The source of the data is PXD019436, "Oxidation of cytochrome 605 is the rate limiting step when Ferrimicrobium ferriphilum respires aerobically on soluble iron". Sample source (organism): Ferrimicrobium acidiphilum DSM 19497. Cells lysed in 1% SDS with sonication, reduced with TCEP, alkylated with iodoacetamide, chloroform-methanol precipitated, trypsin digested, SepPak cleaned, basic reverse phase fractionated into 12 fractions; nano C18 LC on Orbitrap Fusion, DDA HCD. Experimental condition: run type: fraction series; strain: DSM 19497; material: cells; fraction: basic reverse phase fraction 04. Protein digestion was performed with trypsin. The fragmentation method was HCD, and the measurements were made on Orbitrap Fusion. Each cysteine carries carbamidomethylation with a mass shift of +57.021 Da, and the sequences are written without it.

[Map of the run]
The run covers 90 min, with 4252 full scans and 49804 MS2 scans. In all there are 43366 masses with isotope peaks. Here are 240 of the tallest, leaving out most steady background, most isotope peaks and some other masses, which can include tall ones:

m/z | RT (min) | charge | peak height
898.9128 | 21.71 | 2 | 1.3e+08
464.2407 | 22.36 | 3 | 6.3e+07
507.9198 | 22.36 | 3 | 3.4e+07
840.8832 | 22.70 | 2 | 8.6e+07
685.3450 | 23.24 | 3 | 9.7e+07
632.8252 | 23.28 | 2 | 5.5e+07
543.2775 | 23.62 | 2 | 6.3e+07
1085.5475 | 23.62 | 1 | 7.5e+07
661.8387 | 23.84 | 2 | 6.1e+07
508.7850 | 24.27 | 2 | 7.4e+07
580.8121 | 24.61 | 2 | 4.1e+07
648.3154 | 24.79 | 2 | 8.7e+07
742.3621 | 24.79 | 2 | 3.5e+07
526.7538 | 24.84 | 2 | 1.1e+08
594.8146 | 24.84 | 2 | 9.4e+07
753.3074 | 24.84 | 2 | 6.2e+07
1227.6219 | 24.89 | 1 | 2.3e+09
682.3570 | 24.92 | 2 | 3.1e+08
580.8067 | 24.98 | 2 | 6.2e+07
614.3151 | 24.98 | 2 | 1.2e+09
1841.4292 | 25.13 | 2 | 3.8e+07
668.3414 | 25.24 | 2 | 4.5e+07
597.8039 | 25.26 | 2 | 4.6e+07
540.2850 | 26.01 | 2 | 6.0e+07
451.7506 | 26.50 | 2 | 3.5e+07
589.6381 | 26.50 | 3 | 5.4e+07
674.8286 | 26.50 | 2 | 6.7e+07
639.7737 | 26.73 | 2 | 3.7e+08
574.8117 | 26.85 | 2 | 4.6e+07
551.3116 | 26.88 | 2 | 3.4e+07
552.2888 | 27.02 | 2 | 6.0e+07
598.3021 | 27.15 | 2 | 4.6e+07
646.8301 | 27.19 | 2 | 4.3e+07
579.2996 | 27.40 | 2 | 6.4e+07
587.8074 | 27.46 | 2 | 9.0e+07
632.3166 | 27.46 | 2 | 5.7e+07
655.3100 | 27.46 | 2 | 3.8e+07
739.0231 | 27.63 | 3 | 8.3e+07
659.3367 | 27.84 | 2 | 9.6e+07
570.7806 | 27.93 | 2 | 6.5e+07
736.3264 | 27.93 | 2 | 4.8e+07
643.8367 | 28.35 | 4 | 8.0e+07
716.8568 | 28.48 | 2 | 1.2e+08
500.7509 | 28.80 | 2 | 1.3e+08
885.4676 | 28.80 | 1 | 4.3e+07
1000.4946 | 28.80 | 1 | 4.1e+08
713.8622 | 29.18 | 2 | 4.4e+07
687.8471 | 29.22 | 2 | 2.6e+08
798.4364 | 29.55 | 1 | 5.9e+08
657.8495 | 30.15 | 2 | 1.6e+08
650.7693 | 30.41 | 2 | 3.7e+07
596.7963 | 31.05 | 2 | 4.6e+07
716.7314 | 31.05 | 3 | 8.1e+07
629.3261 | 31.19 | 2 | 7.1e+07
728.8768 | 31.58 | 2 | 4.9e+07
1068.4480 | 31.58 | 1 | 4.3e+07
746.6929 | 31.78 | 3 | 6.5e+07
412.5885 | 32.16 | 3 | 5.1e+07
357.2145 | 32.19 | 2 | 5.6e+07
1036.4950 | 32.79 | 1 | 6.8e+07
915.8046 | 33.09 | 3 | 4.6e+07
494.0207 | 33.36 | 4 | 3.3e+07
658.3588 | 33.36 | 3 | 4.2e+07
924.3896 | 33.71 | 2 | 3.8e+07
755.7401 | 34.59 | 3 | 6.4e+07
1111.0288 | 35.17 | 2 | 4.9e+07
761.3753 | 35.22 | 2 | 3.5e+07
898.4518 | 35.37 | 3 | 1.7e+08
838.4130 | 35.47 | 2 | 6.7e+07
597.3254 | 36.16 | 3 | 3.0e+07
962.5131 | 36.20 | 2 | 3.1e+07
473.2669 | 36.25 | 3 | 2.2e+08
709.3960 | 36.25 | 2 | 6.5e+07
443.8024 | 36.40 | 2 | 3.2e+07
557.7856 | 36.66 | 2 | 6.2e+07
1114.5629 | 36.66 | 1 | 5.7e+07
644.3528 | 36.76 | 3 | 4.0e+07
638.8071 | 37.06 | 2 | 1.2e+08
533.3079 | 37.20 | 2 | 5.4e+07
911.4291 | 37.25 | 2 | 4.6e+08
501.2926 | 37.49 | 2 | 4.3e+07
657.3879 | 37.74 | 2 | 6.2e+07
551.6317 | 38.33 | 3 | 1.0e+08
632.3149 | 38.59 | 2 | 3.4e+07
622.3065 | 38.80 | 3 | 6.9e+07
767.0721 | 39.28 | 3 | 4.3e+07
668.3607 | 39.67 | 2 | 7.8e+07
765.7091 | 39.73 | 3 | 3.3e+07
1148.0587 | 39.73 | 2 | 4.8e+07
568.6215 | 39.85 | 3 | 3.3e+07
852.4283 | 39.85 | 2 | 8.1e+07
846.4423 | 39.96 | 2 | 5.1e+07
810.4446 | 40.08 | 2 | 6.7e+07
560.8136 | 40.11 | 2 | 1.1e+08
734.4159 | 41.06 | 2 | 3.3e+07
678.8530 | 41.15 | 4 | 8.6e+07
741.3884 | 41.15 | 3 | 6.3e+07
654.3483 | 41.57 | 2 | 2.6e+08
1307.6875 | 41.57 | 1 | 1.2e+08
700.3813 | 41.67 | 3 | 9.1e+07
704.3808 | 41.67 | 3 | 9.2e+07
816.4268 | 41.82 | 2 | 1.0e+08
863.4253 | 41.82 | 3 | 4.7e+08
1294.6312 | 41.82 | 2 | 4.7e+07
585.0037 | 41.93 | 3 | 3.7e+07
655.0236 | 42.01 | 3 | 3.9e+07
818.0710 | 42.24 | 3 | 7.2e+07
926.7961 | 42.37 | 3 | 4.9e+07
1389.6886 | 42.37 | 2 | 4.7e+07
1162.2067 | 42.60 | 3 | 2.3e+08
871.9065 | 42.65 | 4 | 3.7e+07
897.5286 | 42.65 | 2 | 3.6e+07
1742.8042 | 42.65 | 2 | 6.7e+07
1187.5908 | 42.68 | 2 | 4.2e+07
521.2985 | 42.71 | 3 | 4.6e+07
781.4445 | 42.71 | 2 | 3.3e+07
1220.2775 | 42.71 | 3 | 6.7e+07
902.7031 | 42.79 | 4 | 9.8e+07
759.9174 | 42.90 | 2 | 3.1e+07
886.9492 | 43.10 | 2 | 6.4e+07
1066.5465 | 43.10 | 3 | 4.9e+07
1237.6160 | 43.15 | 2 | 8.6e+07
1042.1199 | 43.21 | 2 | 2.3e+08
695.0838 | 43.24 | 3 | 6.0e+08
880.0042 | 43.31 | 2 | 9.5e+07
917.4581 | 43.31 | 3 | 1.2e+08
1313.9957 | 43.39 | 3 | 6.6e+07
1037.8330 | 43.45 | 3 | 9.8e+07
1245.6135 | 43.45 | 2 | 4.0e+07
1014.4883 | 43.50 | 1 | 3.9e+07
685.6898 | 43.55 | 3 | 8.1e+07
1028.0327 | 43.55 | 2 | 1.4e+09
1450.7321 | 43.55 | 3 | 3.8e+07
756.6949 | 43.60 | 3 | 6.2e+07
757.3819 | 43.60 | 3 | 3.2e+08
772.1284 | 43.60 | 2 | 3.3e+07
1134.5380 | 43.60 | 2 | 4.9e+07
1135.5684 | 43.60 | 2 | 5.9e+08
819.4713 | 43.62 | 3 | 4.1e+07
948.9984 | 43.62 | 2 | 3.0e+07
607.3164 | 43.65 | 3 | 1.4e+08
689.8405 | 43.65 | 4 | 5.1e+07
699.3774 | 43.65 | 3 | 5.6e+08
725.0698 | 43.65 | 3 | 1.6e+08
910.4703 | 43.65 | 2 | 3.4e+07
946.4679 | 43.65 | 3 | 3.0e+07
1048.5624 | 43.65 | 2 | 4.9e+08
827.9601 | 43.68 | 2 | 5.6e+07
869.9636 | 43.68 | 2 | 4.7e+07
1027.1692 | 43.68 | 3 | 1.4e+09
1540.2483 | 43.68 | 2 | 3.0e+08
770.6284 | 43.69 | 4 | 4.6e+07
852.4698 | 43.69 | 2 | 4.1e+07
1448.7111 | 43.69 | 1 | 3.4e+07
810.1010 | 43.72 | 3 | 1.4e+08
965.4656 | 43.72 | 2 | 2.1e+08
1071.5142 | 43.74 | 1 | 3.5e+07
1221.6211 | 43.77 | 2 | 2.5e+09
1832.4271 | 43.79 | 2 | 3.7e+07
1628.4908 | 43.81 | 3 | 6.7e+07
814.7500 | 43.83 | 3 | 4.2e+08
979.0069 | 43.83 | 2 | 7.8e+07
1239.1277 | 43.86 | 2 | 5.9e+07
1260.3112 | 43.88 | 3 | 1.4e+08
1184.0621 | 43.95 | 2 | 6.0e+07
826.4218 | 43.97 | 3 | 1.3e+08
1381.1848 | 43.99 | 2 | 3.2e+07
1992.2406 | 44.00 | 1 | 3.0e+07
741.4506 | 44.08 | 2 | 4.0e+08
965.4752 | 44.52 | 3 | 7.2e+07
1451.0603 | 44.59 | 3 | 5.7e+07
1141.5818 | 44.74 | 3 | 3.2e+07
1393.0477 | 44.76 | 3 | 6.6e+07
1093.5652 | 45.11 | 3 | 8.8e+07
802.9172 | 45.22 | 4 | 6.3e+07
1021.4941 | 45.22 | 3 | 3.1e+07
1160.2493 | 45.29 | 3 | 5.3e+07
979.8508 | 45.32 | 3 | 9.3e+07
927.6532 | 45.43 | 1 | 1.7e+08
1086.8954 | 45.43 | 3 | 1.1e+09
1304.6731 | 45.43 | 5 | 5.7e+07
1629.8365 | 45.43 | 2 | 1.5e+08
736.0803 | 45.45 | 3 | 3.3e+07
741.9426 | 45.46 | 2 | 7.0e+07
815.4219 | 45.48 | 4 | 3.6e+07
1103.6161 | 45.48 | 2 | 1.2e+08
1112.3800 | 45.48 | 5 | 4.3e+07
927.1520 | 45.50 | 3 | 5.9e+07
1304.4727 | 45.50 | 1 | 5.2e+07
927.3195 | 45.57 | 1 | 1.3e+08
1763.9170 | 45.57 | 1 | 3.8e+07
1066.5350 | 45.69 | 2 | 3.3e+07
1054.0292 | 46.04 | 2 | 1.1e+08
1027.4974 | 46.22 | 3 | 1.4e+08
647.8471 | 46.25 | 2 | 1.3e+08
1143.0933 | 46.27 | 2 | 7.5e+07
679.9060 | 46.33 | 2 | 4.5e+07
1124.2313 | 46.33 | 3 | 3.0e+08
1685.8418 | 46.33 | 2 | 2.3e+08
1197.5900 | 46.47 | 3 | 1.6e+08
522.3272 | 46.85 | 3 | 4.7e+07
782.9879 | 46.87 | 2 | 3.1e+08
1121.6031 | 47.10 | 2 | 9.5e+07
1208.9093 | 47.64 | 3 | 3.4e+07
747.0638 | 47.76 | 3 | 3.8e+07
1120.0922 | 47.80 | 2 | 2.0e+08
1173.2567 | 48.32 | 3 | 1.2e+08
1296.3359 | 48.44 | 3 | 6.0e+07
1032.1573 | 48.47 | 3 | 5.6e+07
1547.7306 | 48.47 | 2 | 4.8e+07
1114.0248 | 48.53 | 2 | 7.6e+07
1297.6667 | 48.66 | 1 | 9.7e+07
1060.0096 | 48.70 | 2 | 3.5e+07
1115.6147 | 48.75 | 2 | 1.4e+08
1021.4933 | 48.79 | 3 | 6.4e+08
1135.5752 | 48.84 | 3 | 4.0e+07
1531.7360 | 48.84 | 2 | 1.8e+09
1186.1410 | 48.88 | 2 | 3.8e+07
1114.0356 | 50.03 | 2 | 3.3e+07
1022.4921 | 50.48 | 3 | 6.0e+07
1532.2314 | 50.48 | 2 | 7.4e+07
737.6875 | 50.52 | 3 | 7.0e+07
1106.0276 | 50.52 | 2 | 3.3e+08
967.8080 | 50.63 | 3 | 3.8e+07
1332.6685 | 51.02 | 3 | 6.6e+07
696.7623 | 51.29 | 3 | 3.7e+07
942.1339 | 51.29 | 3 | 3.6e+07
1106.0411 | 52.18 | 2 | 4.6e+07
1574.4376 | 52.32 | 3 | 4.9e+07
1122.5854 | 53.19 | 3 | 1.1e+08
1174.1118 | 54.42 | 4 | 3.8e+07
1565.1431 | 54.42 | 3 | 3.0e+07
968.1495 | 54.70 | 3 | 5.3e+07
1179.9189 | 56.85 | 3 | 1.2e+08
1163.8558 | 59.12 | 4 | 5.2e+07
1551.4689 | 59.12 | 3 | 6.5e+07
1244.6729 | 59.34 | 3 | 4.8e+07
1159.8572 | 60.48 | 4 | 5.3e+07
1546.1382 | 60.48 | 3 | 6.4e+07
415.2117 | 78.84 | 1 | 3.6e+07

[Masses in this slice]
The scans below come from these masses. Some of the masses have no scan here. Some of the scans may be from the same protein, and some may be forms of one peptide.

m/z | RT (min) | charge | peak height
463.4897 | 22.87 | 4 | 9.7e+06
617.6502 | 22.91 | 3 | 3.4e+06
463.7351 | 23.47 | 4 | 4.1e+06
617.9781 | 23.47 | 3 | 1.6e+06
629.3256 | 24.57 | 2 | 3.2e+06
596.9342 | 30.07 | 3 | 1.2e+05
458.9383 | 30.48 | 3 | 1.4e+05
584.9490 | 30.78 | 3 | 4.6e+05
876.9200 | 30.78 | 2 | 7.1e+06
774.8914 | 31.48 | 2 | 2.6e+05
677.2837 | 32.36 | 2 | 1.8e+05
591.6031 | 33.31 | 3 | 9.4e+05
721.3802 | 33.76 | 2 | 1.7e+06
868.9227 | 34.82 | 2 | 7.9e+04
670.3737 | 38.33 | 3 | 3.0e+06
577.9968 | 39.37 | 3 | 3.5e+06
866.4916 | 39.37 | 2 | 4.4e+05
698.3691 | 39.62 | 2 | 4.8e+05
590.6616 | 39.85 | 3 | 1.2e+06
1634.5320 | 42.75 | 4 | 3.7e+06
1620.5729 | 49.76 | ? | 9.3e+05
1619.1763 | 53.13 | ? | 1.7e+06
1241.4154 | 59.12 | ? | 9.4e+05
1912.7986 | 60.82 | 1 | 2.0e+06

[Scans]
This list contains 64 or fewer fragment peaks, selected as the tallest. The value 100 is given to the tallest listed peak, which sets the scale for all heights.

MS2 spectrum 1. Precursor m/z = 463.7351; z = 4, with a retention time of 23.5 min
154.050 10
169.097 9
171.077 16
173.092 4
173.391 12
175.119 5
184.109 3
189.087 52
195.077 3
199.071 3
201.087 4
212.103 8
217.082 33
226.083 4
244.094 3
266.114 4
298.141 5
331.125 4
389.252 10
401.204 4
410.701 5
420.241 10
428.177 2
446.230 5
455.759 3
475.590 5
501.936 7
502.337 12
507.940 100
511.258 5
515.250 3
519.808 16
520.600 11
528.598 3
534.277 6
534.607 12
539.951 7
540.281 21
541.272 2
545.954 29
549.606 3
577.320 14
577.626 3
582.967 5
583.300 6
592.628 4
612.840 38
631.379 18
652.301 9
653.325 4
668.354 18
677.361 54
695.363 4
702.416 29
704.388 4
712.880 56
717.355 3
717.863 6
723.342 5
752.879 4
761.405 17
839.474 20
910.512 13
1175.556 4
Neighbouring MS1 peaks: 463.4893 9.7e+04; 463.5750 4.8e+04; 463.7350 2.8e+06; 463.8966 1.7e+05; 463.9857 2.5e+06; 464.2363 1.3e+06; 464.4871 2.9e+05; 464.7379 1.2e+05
Best candidate: SQ[Deamidated]NPAQ[Deamidated]ADKAHAEITLR (strong, 95%)
Protein: Ribosome hibernation promoting factor (hpf, A0A0D8FUW9)
Fragment assignments:
internal-PA: 169.097
internal-AQ[Deamidated]-CO: 173.092
y1: 175.119
internal-NP-CO: 184.109
a2: 189.087
b2-H2O: 199.071
internal-AQ[Deamidated]: 201.087
internal-NP: 212.103
b2: 217.082
internal-Q[Deamidated]N: 244.094
internal-PAQ[Deamidated]: 298.141
b3: 331.125
y3: 389.252
y7++: 420.241
b4: 428.177
y8++: 455.759
y13+++: 475.590
y4: 502.337
y14+++: 507.940
y9++: 519.808
y15+++: 545.954
y10++: 577.320
y11++: 612.840
y5: 631.379
y12-H2O++: 668.354
y12++: 677.361
y6: 702.416
y13++: 712.880
b14-H2O++: 723.342
y14++: 761.405
y7: 839.474
y8: 910.512

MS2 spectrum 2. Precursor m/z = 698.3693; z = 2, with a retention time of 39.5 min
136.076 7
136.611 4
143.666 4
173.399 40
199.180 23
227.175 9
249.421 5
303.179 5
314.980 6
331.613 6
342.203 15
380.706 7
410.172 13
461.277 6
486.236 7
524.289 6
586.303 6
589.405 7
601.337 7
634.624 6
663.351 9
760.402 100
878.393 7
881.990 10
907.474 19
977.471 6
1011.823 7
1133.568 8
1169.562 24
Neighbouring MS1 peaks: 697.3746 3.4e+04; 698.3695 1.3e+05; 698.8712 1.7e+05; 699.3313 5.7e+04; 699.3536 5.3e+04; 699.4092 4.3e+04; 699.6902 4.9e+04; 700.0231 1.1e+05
Best candidate: IIDFFPPYQQK (very strong, 99%)
Protein: Twitching mobility protein (pilT1, A0A0D8FYA7)
Fragment assignments:
imm(Y): 136.076
a2: 199.180
b2: 227.175
b3: 342.203
y6++: 380.706
internal-DFF: 410.172
internal-PPYQ: 486.236
y5: 663.351
y6: 760.402
y7: 907.474
y9: 1169.562

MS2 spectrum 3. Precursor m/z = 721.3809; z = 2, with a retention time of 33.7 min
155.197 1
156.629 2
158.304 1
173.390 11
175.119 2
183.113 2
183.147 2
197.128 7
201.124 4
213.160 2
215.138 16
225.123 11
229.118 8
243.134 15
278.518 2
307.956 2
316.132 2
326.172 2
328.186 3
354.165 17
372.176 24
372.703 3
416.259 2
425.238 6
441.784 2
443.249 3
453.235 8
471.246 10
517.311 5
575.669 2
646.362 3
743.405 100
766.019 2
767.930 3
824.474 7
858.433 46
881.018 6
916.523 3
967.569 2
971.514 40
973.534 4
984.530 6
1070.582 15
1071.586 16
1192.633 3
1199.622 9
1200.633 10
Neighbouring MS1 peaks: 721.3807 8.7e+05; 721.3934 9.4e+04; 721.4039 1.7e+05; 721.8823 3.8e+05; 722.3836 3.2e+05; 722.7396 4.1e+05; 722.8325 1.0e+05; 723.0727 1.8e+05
Best candidate: ELEVLDPETAAVR (very strong, 99%)
Protein: Ribosome hibernation promoting factor (hpf, A0A0D8FUW9)
Fragment assignments:
y1: 175.119
internal-EV-CO: 201.124
internal-VL: 213.160
a2: 215.138
b2-H2O: 225.123
internal-EV: 229.118
b2: 243.134
internal-LDP: 326.172
internal-VLD: 328.186
b3-H2O: 354.165
b3: 372.176
y4: 416.259
internal-VLDP: 425.238
a4: 443.249
b4-H2O: 453.235
b4: 471.246
y5: 517.311
y7: 743.405
y8: 858.433
y9: 971.514
y10: 1070.582
y10 M+1: 1071.586
y11: 1199.622
y11 M+1: 1200.633

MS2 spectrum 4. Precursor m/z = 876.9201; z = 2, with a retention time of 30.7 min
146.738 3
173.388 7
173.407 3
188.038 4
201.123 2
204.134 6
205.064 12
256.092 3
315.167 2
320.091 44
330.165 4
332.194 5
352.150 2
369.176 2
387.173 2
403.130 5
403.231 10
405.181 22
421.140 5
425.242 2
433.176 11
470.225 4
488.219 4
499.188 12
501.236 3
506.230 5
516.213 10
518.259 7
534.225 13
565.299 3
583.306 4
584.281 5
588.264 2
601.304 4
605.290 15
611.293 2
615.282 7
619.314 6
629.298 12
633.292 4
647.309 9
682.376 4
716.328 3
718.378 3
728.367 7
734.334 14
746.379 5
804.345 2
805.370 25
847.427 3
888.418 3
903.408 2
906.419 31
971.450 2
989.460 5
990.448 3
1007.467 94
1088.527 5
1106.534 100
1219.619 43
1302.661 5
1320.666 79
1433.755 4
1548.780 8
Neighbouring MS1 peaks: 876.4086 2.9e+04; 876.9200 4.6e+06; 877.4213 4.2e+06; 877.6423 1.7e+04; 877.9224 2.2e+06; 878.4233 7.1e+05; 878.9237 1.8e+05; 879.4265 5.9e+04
Best candidate: GM[Oxidation]DITIVTTAESDAQGK (very strong, 99%)
Protein: Large ribosomal subunit protein uL5 (rplE, A0A0D8FXN9)
Fragment assignments:
internal-VT: 201.123
y2: 204.134
b2: 205.064
b3-CH4SO: 256.092
y3-NH3: 315.167
b3: 320.091
internal-DIT: 330.165
y3: 332.194
b4-CH4SO: 369.176
y4: 403.231
a4: 405.181
b4: 433.176
b5-CH4SO: 470.225
y5-NH3: 501.236
a5: 506.230
b5-H2O: 516.213
y5: 518.259
b5: 534.225
b6-CH4SO: 583.306
y6-NH3: 588.264
y12-H2O++: 601.304
y6: 605.290
a6: 619.314
b6-H2O: 629.298
b6: 647.309
b7-CH4SO: 682.376
y7-H2O: 716.328
a7: 718.378
b7-H2O: 728.367
y7: 734.334
b7: 746.379
y8: 805.370
b8: 847.427
y9: 906.419
y10-H2O: 989.460
y10-NH3: 990.448
y10: 1007.467
y11-H2O: 1088.527
y11: 1106.534
y12: 1219.619
y13-H2O: 1302.661
y13: 1320.666
y14: 1433.755
y15: 1548.780

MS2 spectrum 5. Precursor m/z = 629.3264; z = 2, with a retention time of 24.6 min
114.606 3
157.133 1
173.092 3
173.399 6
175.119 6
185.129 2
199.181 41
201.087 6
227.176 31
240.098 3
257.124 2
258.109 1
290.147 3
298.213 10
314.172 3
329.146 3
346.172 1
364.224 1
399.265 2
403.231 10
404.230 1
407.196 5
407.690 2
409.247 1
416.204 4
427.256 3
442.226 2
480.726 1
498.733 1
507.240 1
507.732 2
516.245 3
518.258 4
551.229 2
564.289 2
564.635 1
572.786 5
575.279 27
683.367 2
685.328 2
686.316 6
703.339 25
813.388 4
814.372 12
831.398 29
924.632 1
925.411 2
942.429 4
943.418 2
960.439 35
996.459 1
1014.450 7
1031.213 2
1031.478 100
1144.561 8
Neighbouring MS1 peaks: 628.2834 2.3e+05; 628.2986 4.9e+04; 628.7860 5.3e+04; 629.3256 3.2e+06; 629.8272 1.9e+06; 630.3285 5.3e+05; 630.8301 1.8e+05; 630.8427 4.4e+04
Best candidate: LLAEQQGDLDR (very strong, 99%)
Protein: UvrABC system protein C (uvrC, A0A0D8FUS6)
Fragment assignments:
internal-LA-CO: 157.133
internal-AE-CO: 173.092
y1: 175.119
internal-LA: 185.129
a2: 199.181
internal-AE: 201.087
b2: 227.176
internal-EQ-H2O: 240.098
internal-QQ: 257.124
internal-EQ: 258.109
y2: 290.147
b3: 298.213
internal-LAE: 314.172
internal-AEQ: 329.146
y3: 403.231
y7-H2O++: 407.196
y7-NH3++: 407.690
b4-H2O: 409.247
y7++: 416.204
b4: 427.256
y8++: 480.726
y9-H2O++: 507.240
y9-NH3++: 507.732
y9++: 516.245
y4: 518.258
y10++: 572.786
y5: 575.279
b6: 683.367
y6-H2O: 685.328
y6-NH3: 686.316
y6: 703.339
y7-H2O: 813.388
y7-NH3: 814.372
y7: 831.398
y8-H2O: 942.429
y8-NH3: 943.418
y8: 960.439
y9-NH3: 1014.450
y9: 1031.478
y10: 1144.561

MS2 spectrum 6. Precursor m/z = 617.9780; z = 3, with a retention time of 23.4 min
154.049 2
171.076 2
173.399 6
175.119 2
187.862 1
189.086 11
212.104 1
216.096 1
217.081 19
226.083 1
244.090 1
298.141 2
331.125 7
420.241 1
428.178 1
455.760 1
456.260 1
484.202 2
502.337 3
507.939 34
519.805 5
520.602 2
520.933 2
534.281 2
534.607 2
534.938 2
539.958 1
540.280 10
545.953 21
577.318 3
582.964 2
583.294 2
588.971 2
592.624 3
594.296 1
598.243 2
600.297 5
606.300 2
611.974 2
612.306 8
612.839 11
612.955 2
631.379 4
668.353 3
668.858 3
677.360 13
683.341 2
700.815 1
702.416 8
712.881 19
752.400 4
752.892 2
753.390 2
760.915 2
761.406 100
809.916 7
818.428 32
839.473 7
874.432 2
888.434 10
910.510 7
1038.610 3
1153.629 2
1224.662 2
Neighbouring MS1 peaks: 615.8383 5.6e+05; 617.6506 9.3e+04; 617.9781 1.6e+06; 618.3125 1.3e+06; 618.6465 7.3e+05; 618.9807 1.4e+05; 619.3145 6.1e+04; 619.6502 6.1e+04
Same neutral mass as scan 1, in a different charge state and at about the same time. Recurring here: that scan's y9++, y10++, y11++, y12++, y13++, y14++, y14+++ and y15+++.
Best candidate: SQ[Deamidated]NPAQ[Deamidated]ADKAHAEITLR (very strong, 98%)
Protein: Ribosome hibernation promoting factor (hpf, A0A0D8FUW9)
Fragment assignments:
y1: 175.119
a2: 189.086
internal-NP: 212.104
b2: 217.081
internal-PAQ[Deamidated]: 298.141
b3: 331.125
y7++: 420.241
b4: 428.178
y8++: 455.760
internal-PAQ[Deamidated]AD: 484.202
y4: 502.337
y14+++: 507.939
y9++: 519.805
y15+++: 545.953
y10++: 577.318
y16+++: 588.971
parent-H2O+++: 611.974
parent-NH3+++: 612.306
y11++: 612.839
y5: 631.379
y12-H2O++: 668.353
y12-H2O++ M+1: 668.858
y12++: 677.360
y6: 702.416
y13++: 712.881
y14-H2O++: 752.400
y14-NH3++: 752.892
y14-NH3++ M+1: 753.390
y14++: 761.406
y15-NH3++: 809.916
y15++: 818.428
y7: 839.473
y16-NH3++: 874.432
y8: 910.510
y9: 1038.610
y10: 1153.629
y11: 1224.662

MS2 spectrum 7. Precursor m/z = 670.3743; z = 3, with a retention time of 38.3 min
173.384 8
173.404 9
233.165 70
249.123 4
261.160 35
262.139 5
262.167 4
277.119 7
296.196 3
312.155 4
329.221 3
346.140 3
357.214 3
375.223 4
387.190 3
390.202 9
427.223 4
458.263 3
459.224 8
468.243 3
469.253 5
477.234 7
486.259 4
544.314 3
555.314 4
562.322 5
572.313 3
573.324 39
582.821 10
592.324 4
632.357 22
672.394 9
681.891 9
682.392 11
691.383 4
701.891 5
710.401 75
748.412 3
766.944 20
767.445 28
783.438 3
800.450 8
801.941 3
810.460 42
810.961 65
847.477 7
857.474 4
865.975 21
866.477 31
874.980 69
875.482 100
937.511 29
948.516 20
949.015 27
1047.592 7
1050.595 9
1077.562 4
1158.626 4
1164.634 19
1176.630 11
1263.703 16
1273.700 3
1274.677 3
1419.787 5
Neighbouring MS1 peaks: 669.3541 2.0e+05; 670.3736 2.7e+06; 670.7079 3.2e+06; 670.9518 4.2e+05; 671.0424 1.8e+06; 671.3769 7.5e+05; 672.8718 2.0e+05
Best candidate: LFESLGVVNIHQVPTLDK (very strong, 99%)
Protein: Large ribosomal subunit protein uL5 (rplE, A0A0D8FXN9)
Fragment assignments:
a2: 233.165
internal-FE-CO: 249.123
b2: 261.160
y2: 262.139
internal-FE: 277.119
y3-H2O: 357.214
y3: 375.223
internal-ESLG: 387.190
b3: 390.202
y4-H2O: 458.263
b4-H2O: 459.224
y8++: 469.253
b4: 477.234
y5-H2O: 555.314
b5-H2O: 572.313
y5: 573.324
y10++: 582.821
y11++: 632.357
y6: 672.394
y12++: 681.891
y12++ M+1: 682.392
y13-NH3++: 701.891
y13++: 710.401
y14++: 766.944
y14++ M+1: 767.445
y7: 800.450
y15-NH3++: 801.941
y15++: 810.460
y15++ M+1: 810.961
b16-NH3++: 865.975
b16-NH3++ M+1: 866.477
y16++: 874.980
y16++ M+1: 875.482
y8: 937.511
y17++: 948.516
y17++ M+1: 949.015
y9: 1050.595
y10: 1164.634
y11: 1263.703
y13: 1419.787

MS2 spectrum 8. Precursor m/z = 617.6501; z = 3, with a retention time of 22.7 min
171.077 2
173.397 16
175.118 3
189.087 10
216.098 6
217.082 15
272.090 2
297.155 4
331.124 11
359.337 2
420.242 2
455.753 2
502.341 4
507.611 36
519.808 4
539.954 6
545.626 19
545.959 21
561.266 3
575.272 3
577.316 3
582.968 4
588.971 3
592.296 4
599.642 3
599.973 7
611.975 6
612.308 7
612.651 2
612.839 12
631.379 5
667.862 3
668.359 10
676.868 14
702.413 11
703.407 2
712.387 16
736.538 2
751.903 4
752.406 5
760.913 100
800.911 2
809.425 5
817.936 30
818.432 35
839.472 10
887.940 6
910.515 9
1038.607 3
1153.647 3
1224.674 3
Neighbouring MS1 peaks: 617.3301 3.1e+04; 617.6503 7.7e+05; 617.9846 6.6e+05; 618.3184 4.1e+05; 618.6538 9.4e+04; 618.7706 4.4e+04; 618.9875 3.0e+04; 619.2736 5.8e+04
Against scan 1, the neutral mass is about 0.98 Da lighter. Shared peaks include scan 1's y6, y7, y7++, y8, y8++, y9++, y10++ and y11++. Shifted by that mass, divided by the ion's charge: that scan's y12++ to 676.868, y13++ to 712.387, y14++ to 760.913, y14+++ to 507.611, y15+++ to 545.626.
Best candidate: SQ[Deamidated]NPAQADKAHAEITLR (moderate, 70%); else SQN[Deamidated]PAQADKAHAEITLR (very weak, 30%)
Protein: Ribosome hibernation promoting factor (hpf, A0A0D8FUW9)
Fragment assignments (first sequence):
y1: 175.118
a2: 189.087
b2: 217.082
internal-PAQ: 297.155
b3: 331.124
y7++: 420.242
y8++: 455.753
y4: 502.341
y14+++: 507.611
y9++: 519.808
y15+++: 545.626
y15+++ M+1: 545.959
b11++: 575.272
y10++: 577.316
parent-NH3+++: 611.975
parent-NH3+++ M+1: 612.308
y11++: 612.839
y5: 631.379
y12-H2O++: 667.862
y12-NH3++: 668.359
y12++: 676.868
y6: 702.413
y13++: 712.387
y14-H2O++: 751.903
y14-NH3++: 752.406
y14++: 760.913
y15-NH3++: 809.425
y15++: 817.936
y15++ M+1: 818.432
y7: 839.472
y8: 910.515
y9: 1038.607
y10: 1153.647
y11: 1224.674

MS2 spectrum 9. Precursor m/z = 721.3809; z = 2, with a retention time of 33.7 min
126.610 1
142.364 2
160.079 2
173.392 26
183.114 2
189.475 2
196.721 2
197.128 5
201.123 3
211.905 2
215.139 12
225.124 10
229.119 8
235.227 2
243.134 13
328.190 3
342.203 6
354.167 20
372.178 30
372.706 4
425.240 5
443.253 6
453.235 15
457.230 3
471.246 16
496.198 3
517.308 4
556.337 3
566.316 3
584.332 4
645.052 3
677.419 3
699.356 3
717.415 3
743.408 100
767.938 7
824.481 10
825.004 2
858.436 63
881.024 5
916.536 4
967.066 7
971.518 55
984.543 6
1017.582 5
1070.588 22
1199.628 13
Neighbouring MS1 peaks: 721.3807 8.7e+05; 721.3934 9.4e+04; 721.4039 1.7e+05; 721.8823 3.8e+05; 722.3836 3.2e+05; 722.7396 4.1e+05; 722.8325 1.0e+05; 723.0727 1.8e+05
Same precursor as scan 3 and at about the same time. Recurring here: that scan's b3, b4, y5, y7, y8, y9, y10 and y11.
Best candidate: ELEVLDPETAAVR (very strong, 99%)
Protein: Ribosome hibernation promoting factor (hpf, A0A0D8FUW9)
Fragment assignments:
internal-EV-CO: 201.123
a2: 215.139
b2-H2O: 225.124
internal-EV: 229.119
b2: 243.134
internal-VLD: 328.190
internal-LEV: 342.203
b3-H2O: 354.167
b3: 372.178
internal-VLDP: 425.240
a4: 443.253
b4-H2O: 453.235
internal-EVLD: 457.230
b4: 471.246
y5: 517.308
a5: 556.337
b5-H2O: 566.316
b5: 584.332
b6: 699.356
y7: 743.408
y8: 858.436
y9: 971.518
y10: 1070.588
y11: 1199.628

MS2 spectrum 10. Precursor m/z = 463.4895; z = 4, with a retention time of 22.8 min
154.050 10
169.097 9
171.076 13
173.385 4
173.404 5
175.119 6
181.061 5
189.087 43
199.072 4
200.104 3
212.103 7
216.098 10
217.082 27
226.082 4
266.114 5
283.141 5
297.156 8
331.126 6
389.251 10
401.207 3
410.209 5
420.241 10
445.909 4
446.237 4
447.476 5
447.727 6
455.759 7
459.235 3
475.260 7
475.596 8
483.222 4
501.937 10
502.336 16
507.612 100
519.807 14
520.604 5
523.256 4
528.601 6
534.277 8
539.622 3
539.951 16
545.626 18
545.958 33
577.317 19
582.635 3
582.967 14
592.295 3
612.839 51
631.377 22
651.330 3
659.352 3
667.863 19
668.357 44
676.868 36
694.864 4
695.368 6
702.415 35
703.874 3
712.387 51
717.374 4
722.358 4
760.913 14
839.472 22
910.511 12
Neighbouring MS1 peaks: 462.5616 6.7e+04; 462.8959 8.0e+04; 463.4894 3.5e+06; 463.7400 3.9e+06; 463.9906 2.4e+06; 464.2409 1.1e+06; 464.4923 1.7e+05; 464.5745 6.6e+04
Against scan 1, the neutral mass is about 0.98 Da lighter. Shared peaks include that scan's y6, y7, y7++, y8, y8++, y9++, y10++ and y11++. Moved by the same mass, divided by the ion's charge: scan 1's y12++ to 676.868, y13++ to 712.387, y13+++ to 475.260, y14++ to 760.913, y14+++ to 507.612.
Best candidate: SQ[Deamidated]NPAQADKAHAEITLR (moderate, 75%); else SQN[Deamidated]PAQADKAHAEITLR (very weak, 20%)
Protein: Ribosome hibernation promoting factor (hpf, A0A0D8FUW9)
Fragment assignments (first sequence):
internal-PA: 169.097
y1: 175.119
a2: 189.087
b2-H2O: 199.072
internal-AQ: 200.104
internal-NP: 212.103
b2: 217.082
internal-NPA: 283.141
internal-PAQ: 297.156
b3: 331.126
y3: 389.251
y7++: 420.241
y8++: 455.759
parent-NH3++++: 459.235
y13+++: 475.260
y13+++ M+1: 475.596
internal-PAQAD: 483.222
y4: 502.336
y14+++: 507.612
y9++: 519.807
y15+++: 545.626
y15+++ M+1: 545.958
y10++: 577.317
y11++: 612.839
y5: 631.377
y12-H2O++: 667.863
y12-NH3++: 668.357
y12++: 676.868
y6: 702.415
y13-NH3++: 703.874
y13++: 712.387
y14++: 760.913
y7: 839.472
y8: 910.511

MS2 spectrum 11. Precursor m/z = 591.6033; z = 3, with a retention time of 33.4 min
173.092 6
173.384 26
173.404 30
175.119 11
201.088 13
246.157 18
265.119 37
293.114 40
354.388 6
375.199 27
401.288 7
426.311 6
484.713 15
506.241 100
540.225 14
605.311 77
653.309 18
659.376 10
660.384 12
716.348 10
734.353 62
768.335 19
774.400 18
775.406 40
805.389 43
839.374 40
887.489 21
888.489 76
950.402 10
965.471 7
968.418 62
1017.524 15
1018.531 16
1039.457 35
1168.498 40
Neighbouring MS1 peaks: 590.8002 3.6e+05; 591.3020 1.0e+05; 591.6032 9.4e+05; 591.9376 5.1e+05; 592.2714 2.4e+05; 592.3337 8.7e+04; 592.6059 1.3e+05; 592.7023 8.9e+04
Best candidate: GMDHVIDAEAEVMEAR (very strong, 99%)
Protein: Endoribonuclease YbeY (ybeY, A0A0D8FUP2)
Fragment assignments:
internal-AE-CO: 173.092
y1: 175.119
internal-AE: 201.088
y2: 246.157
y3: 375.199
b9++: 484.713
y4: 506.241
b5: 540.225
y5: 605.311
b6: 653.309
y6-H2O: 716.348
y6: 734.353
b7: 768.335
y7: 805.389
b8: 839.374
b9-H2O: 950.402
b9: 968.418
b10: 1039.457
b11: 1168.498
Another precursor seems to contribute: YEIDEEILR [z=2] - b2 293.114, y3 401.288, y5 659.376, y6 774.400, y7 887.489

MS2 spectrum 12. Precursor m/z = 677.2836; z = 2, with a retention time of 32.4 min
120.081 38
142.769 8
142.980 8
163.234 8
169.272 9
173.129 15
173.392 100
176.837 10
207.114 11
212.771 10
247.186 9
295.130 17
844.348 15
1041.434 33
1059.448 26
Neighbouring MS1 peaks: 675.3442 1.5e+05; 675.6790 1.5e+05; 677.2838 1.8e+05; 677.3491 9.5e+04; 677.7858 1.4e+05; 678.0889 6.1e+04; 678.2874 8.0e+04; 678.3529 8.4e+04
Best candidate: SIEDHFDQSFE (weak, 60%)
Protein: UTP--glucose-1-phosphate uridylyltransferase (gtaB, A0A0D8FWZ8), if the peptide is right
Fragment assignments:
imm(F): 120.081
a2: 173.129
y2: 295.130
b7: 844.348
b9-H2O: 1041.434
b9: 1059.448

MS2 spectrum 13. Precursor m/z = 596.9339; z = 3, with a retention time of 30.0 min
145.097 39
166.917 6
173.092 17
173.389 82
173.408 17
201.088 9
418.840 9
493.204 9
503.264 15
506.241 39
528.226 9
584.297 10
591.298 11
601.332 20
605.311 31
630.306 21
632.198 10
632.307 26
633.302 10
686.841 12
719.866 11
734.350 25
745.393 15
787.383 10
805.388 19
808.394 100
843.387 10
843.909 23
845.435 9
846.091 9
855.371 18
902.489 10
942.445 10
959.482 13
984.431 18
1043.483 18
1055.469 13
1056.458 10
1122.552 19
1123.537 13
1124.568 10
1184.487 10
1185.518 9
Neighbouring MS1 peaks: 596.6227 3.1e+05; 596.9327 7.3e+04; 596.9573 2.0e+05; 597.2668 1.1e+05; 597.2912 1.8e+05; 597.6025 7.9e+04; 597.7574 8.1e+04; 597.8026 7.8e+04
Relative to scan 11, the neutral mass is about 15.99 Da heavier. Shared peaks include that scan's y4, y5, y6 and y7. Moved by the same mass: scan 11's b8 to 855.371, b11 to 1184.487.
Best candidate: GM[Oxidation]DHVIDAEAEVMEAR (strong, 90%)
Protein: Endoribonuclease YbeY (ybeY, A0A0D8FUP2)
Fragment assignments:
y4: 506.241
b10++: 528.226
y5: 605.311
y6: 734.350
y7-H2O: 787.383
y7: 805.388
b8: 855.371
b11: 1184.487

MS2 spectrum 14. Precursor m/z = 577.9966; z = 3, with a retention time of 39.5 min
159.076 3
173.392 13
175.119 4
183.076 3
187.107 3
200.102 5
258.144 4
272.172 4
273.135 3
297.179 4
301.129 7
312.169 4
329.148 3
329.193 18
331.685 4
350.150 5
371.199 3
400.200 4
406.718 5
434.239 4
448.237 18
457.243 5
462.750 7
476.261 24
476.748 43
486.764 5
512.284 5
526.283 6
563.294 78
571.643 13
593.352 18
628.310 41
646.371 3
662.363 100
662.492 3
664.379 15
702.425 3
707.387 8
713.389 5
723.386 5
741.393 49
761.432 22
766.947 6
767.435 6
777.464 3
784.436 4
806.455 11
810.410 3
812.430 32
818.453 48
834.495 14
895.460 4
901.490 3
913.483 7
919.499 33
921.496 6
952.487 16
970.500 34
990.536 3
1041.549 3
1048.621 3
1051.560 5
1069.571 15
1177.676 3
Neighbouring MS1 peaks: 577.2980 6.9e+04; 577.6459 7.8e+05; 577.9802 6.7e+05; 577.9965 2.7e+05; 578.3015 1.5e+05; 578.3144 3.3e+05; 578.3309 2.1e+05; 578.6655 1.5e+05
Best candidate: AQELLETLGLAPIAHR (strong, 90%)
Protein: Lipoprotein-releasing system ATP-binding protein LolD (lolD, A0A0D8FTW8)
Fragment assignments:
y1: 175.119
b2-NH3: 183.076
b2: 200.102
y5++: 297.179
b3: 329.148
y5: 593.352
y6: 664.379
y13++: 702.425
y14++: 766.947
y7: 777.464
y8: 834.495
y10: 1048.621
b10-NH3: 1051.560
y11: 1177.676
Another precursor seems to contribute: HYVLDLATGVVSFGPR [z=3] - y2 272.172, b2 301.129, y3 329.193, b3 400.200, y4 476.261, y5 563.294, b5 628.310, y6 662.363, b6 741.393, y7 761.432, b7 812.430, y8 818.453, b8 913.483, y9 919.499, b9 970.500, y10 990.536, b10 1069.571

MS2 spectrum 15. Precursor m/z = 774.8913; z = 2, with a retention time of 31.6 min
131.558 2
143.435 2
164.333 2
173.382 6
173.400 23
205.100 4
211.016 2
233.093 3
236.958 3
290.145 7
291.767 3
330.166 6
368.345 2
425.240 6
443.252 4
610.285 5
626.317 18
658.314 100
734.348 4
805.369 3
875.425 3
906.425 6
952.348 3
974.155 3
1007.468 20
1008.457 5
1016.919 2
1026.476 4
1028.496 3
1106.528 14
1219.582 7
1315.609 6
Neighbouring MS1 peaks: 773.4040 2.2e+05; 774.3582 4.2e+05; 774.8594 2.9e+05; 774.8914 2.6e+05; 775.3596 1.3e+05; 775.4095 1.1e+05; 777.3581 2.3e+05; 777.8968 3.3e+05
Relative to scan 4, this peptide measures about 204.06 Da lighter. The peaks in common include scan 4's y8, y9, y10 and y11. Shifted by that mass: that scan's b5 to 330.166 (b3 here), b6 to 443.252 (b4 here).
Best candidate: DITIVTTAESDAQGK (strong, 90%)
Protein: Large ribosomal subunit protein uL5 (rplE, A0A0D8FXN9)
Fragment assignments:
b3: 330.166
b4-H2O: 425.240
b4: 443.252
y8: 805.369
y9: 906.425
y10: 1007.468
y11: 1106.528

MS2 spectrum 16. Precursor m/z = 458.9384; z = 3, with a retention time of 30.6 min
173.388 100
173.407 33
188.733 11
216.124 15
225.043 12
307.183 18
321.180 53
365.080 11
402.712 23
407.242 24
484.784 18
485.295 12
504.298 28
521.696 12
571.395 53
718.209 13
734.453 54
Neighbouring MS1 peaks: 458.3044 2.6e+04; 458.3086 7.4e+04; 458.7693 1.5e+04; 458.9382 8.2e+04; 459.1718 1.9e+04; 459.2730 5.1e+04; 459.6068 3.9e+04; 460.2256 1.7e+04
Best candidate: HGVLPHYLLVAR (strong, 90%)
Protein: DoxX (FEAC_16260, A0A0D8FUB3)
Fragment assignments:
b6++: 321.180
b7++: 402.712
b4: 407.242
y8++: 484.784
b5: 504.298
y5: 571.395
y6: 734.453

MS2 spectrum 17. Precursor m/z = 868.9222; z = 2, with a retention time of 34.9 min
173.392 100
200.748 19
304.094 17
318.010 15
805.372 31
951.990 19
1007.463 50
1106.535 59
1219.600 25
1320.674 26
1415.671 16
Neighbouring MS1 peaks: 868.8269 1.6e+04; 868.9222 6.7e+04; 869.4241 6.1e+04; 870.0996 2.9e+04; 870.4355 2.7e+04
Relative to scan 4, this peptide measures about 16.00 Da lighter. The peaks in common include scan 4's y8, y10, y11 and y13. Moved by the same mass: scan 4's b3 to 304.094.
Best candidate: GMDITIVTTAESDAQGK (strong, 90%)
Protein: Large ribosomal subunit protein uL5 (rplE, A0A0D8FXN9)
Fragment assignments:
b3: 304.094
y8: 805.372
y10: 1007.463
y11: 1106.535
b12: 1219.600
y13: 1320.674

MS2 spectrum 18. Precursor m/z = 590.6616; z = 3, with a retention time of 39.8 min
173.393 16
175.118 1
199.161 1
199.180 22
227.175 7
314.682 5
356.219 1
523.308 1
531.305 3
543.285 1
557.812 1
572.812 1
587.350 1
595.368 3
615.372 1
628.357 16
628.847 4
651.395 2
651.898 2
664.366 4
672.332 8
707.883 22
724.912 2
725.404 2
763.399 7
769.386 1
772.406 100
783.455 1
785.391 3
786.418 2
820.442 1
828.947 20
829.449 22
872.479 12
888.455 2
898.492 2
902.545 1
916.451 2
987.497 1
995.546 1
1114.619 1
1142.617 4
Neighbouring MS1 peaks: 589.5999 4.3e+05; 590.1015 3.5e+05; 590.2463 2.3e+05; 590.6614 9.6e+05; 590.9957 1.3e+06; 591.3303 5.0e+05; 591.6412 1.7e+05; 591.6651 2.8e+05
Best candidate: IIESALRDPFPGWIR (very strong, 99%)
Protein: Short chain dehydrogenase (FEAC_14400, A0A0D8FU45)
Fragment assignments:
y1: 175.118
a2: 199.180
b2: 227.175
y5++: 314.682
b3: 356.219
y4: 531.305
y5: 628.357
y10++: 628.847
y11++: 664.366
y12++: 707.883
y13-H2O++: 763.399
y13++: 772.406
y14-NH3++: 820.442
y14++: 828.947
y14++ M+1: 829.449
y7: 872.479
b8: 898.492
y8: 987.497
b9: 995.546
a10: 1114.619
b10: 1142.617

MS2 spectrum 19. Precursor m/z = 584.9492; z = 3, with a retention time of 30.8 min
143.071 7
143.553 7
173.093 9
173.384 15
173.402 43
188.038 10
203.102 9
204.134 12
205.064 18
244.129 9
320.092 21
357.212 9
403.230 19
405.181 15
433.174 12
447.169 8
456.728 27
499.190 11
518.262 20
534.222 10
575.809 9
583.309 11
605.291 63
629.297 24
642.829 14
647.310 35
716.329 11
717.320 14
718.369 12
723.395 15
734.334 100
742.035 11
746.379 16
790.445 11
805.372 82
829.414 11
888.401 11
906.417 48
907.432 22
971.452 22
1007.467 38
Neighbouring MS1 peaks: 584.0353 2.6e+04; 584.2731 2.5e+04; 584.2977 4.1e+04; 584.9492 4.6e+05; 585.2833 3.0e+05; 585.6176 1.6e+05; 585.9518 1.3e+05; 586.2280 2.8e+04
Same neutral mass as scan 4, in a different charge state and at about the same time. Recurring here: that scan's y2, y4, y5, y6, y7, y8, y9 and y10.
Best candidate: GM[Oxidation]DITIVTTAESDAQGK (very strong, 99%)
Protein: Large ribosomal subunit protein uL5 (rplE, A0A0D8FXN9)
Fragment assignments:
internal-TA: 173.093
internal-TT: 203.102
y2: 204.134
b2: 205.064
b3: 320.092
y4: 403.230
a4: 405.181
b4: 433.174
y5: 518.262
b5: 534.222
b6-CH4SO: 583.309
y6: 605.291
b6-H2O: 629.297
b6: 647.310
y7-H2O: 716.329
y7: 734.334
b7: 746.379
y8: 805.372
b8-H2O: 829.414
y9-H2O: 888.401
y9: 906.417
y10: 1007.467

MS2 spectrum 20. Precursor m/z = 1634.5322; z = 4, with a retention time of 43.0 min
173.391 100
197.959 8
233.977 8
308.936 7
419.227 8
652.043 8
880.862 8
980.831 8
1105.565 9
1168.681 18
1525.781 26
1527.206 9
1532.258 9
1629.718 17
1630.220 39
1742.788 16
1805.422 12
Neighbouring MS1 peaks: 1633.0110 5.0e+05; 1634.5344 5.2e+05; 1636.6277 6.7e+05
Best candidate: no confident match

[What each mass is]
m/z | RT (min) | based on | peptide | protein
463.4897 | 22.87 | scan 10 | SQ[Deamidated]NPAQADKAHAEITLR (site uncertain) | hpf
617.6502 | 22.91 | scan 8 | SQ[Deamidated]NPAQADKAHAEITLR (site uncertain) | hpf
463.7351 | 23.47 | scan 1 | SQ[Deamidated]NPAQ[Deamidated]ADKAHAEITLR | hpf
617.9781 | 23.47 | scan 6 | SQ[Deamidated]NPAQ[Deamidated]ADKAHAEITLR | hpf
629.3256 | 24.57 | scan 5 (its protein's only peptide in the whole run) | LLAEQQGDLDR | uvrC (rests on one peptide)
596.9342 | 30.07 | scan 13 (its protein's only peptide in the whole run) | GM[Oxidation]DHVIDAEAEVMEAR | ybeY (rests on one peptide)
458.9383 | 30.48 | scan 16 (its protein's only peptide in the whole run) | HGVLPHYLLVAR | DoxX (A0A0D8FUB3) (rests on one peptide)
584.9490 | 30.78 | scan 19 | GM[Oxidation]DITIVTTAESDAQGK | rplE
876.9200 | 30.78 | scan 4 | GM[Oxidation]DITIVTTAESDAQGK | rplE
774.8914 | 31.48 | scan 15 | DITIVTTAESDAQGK | rplE
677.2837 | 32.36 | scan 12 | SIEDHFDQSFE (uncertain) | gtaB, if the peptide is right
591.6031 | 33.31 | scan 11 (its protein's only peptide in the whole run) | GMDHVIDAEAEVMEAR | ybeY (rests on one peptide)
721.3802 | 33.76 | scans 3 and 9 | ELEVLDPETAAVR | hpf
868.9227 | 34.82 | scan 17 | GMDITIVTTAESDAQGK | rplE
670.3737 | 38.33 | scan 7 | LFESLGVVNIHQVPTLDK | rplE
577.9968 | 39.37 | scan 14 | AQELLETLGLAPIAHR | lolD
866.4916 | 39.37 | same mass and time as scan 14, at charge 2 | AQELLETLGLAPIAHR | lolD
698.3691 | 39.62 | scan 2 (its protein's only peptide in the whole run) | IIDFFPPYQQK | pilT1 (rests on one peptide)
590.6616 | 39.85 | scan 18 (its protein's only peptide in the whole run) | IIESALRDPFPGWIR | Short chain dehydrogenase (A0A0D8FU45) (rests on one peptide)
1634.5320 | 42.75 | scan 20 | unknown | -
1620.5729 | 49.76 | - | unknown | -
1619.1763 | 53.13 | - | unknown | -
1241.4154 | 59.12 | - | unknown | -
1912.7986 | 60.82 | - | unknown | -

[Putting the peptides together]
- Scans 1, 3, 6, 8, 9 and 10: 2 peptides of Ribosome hibernation promoting factor (hpf, A0A0D8FUW9). These scans cover residues 44-60 and 129-141 of its 183 residues.
- Scans 4, 7, 15, 17 and 19: 3 peptides of Large ribosomal subunit protein uL5 (rplE, A0A0D8FXN9). These scans cover residues 23-40 and 158-174 of its 189 residues.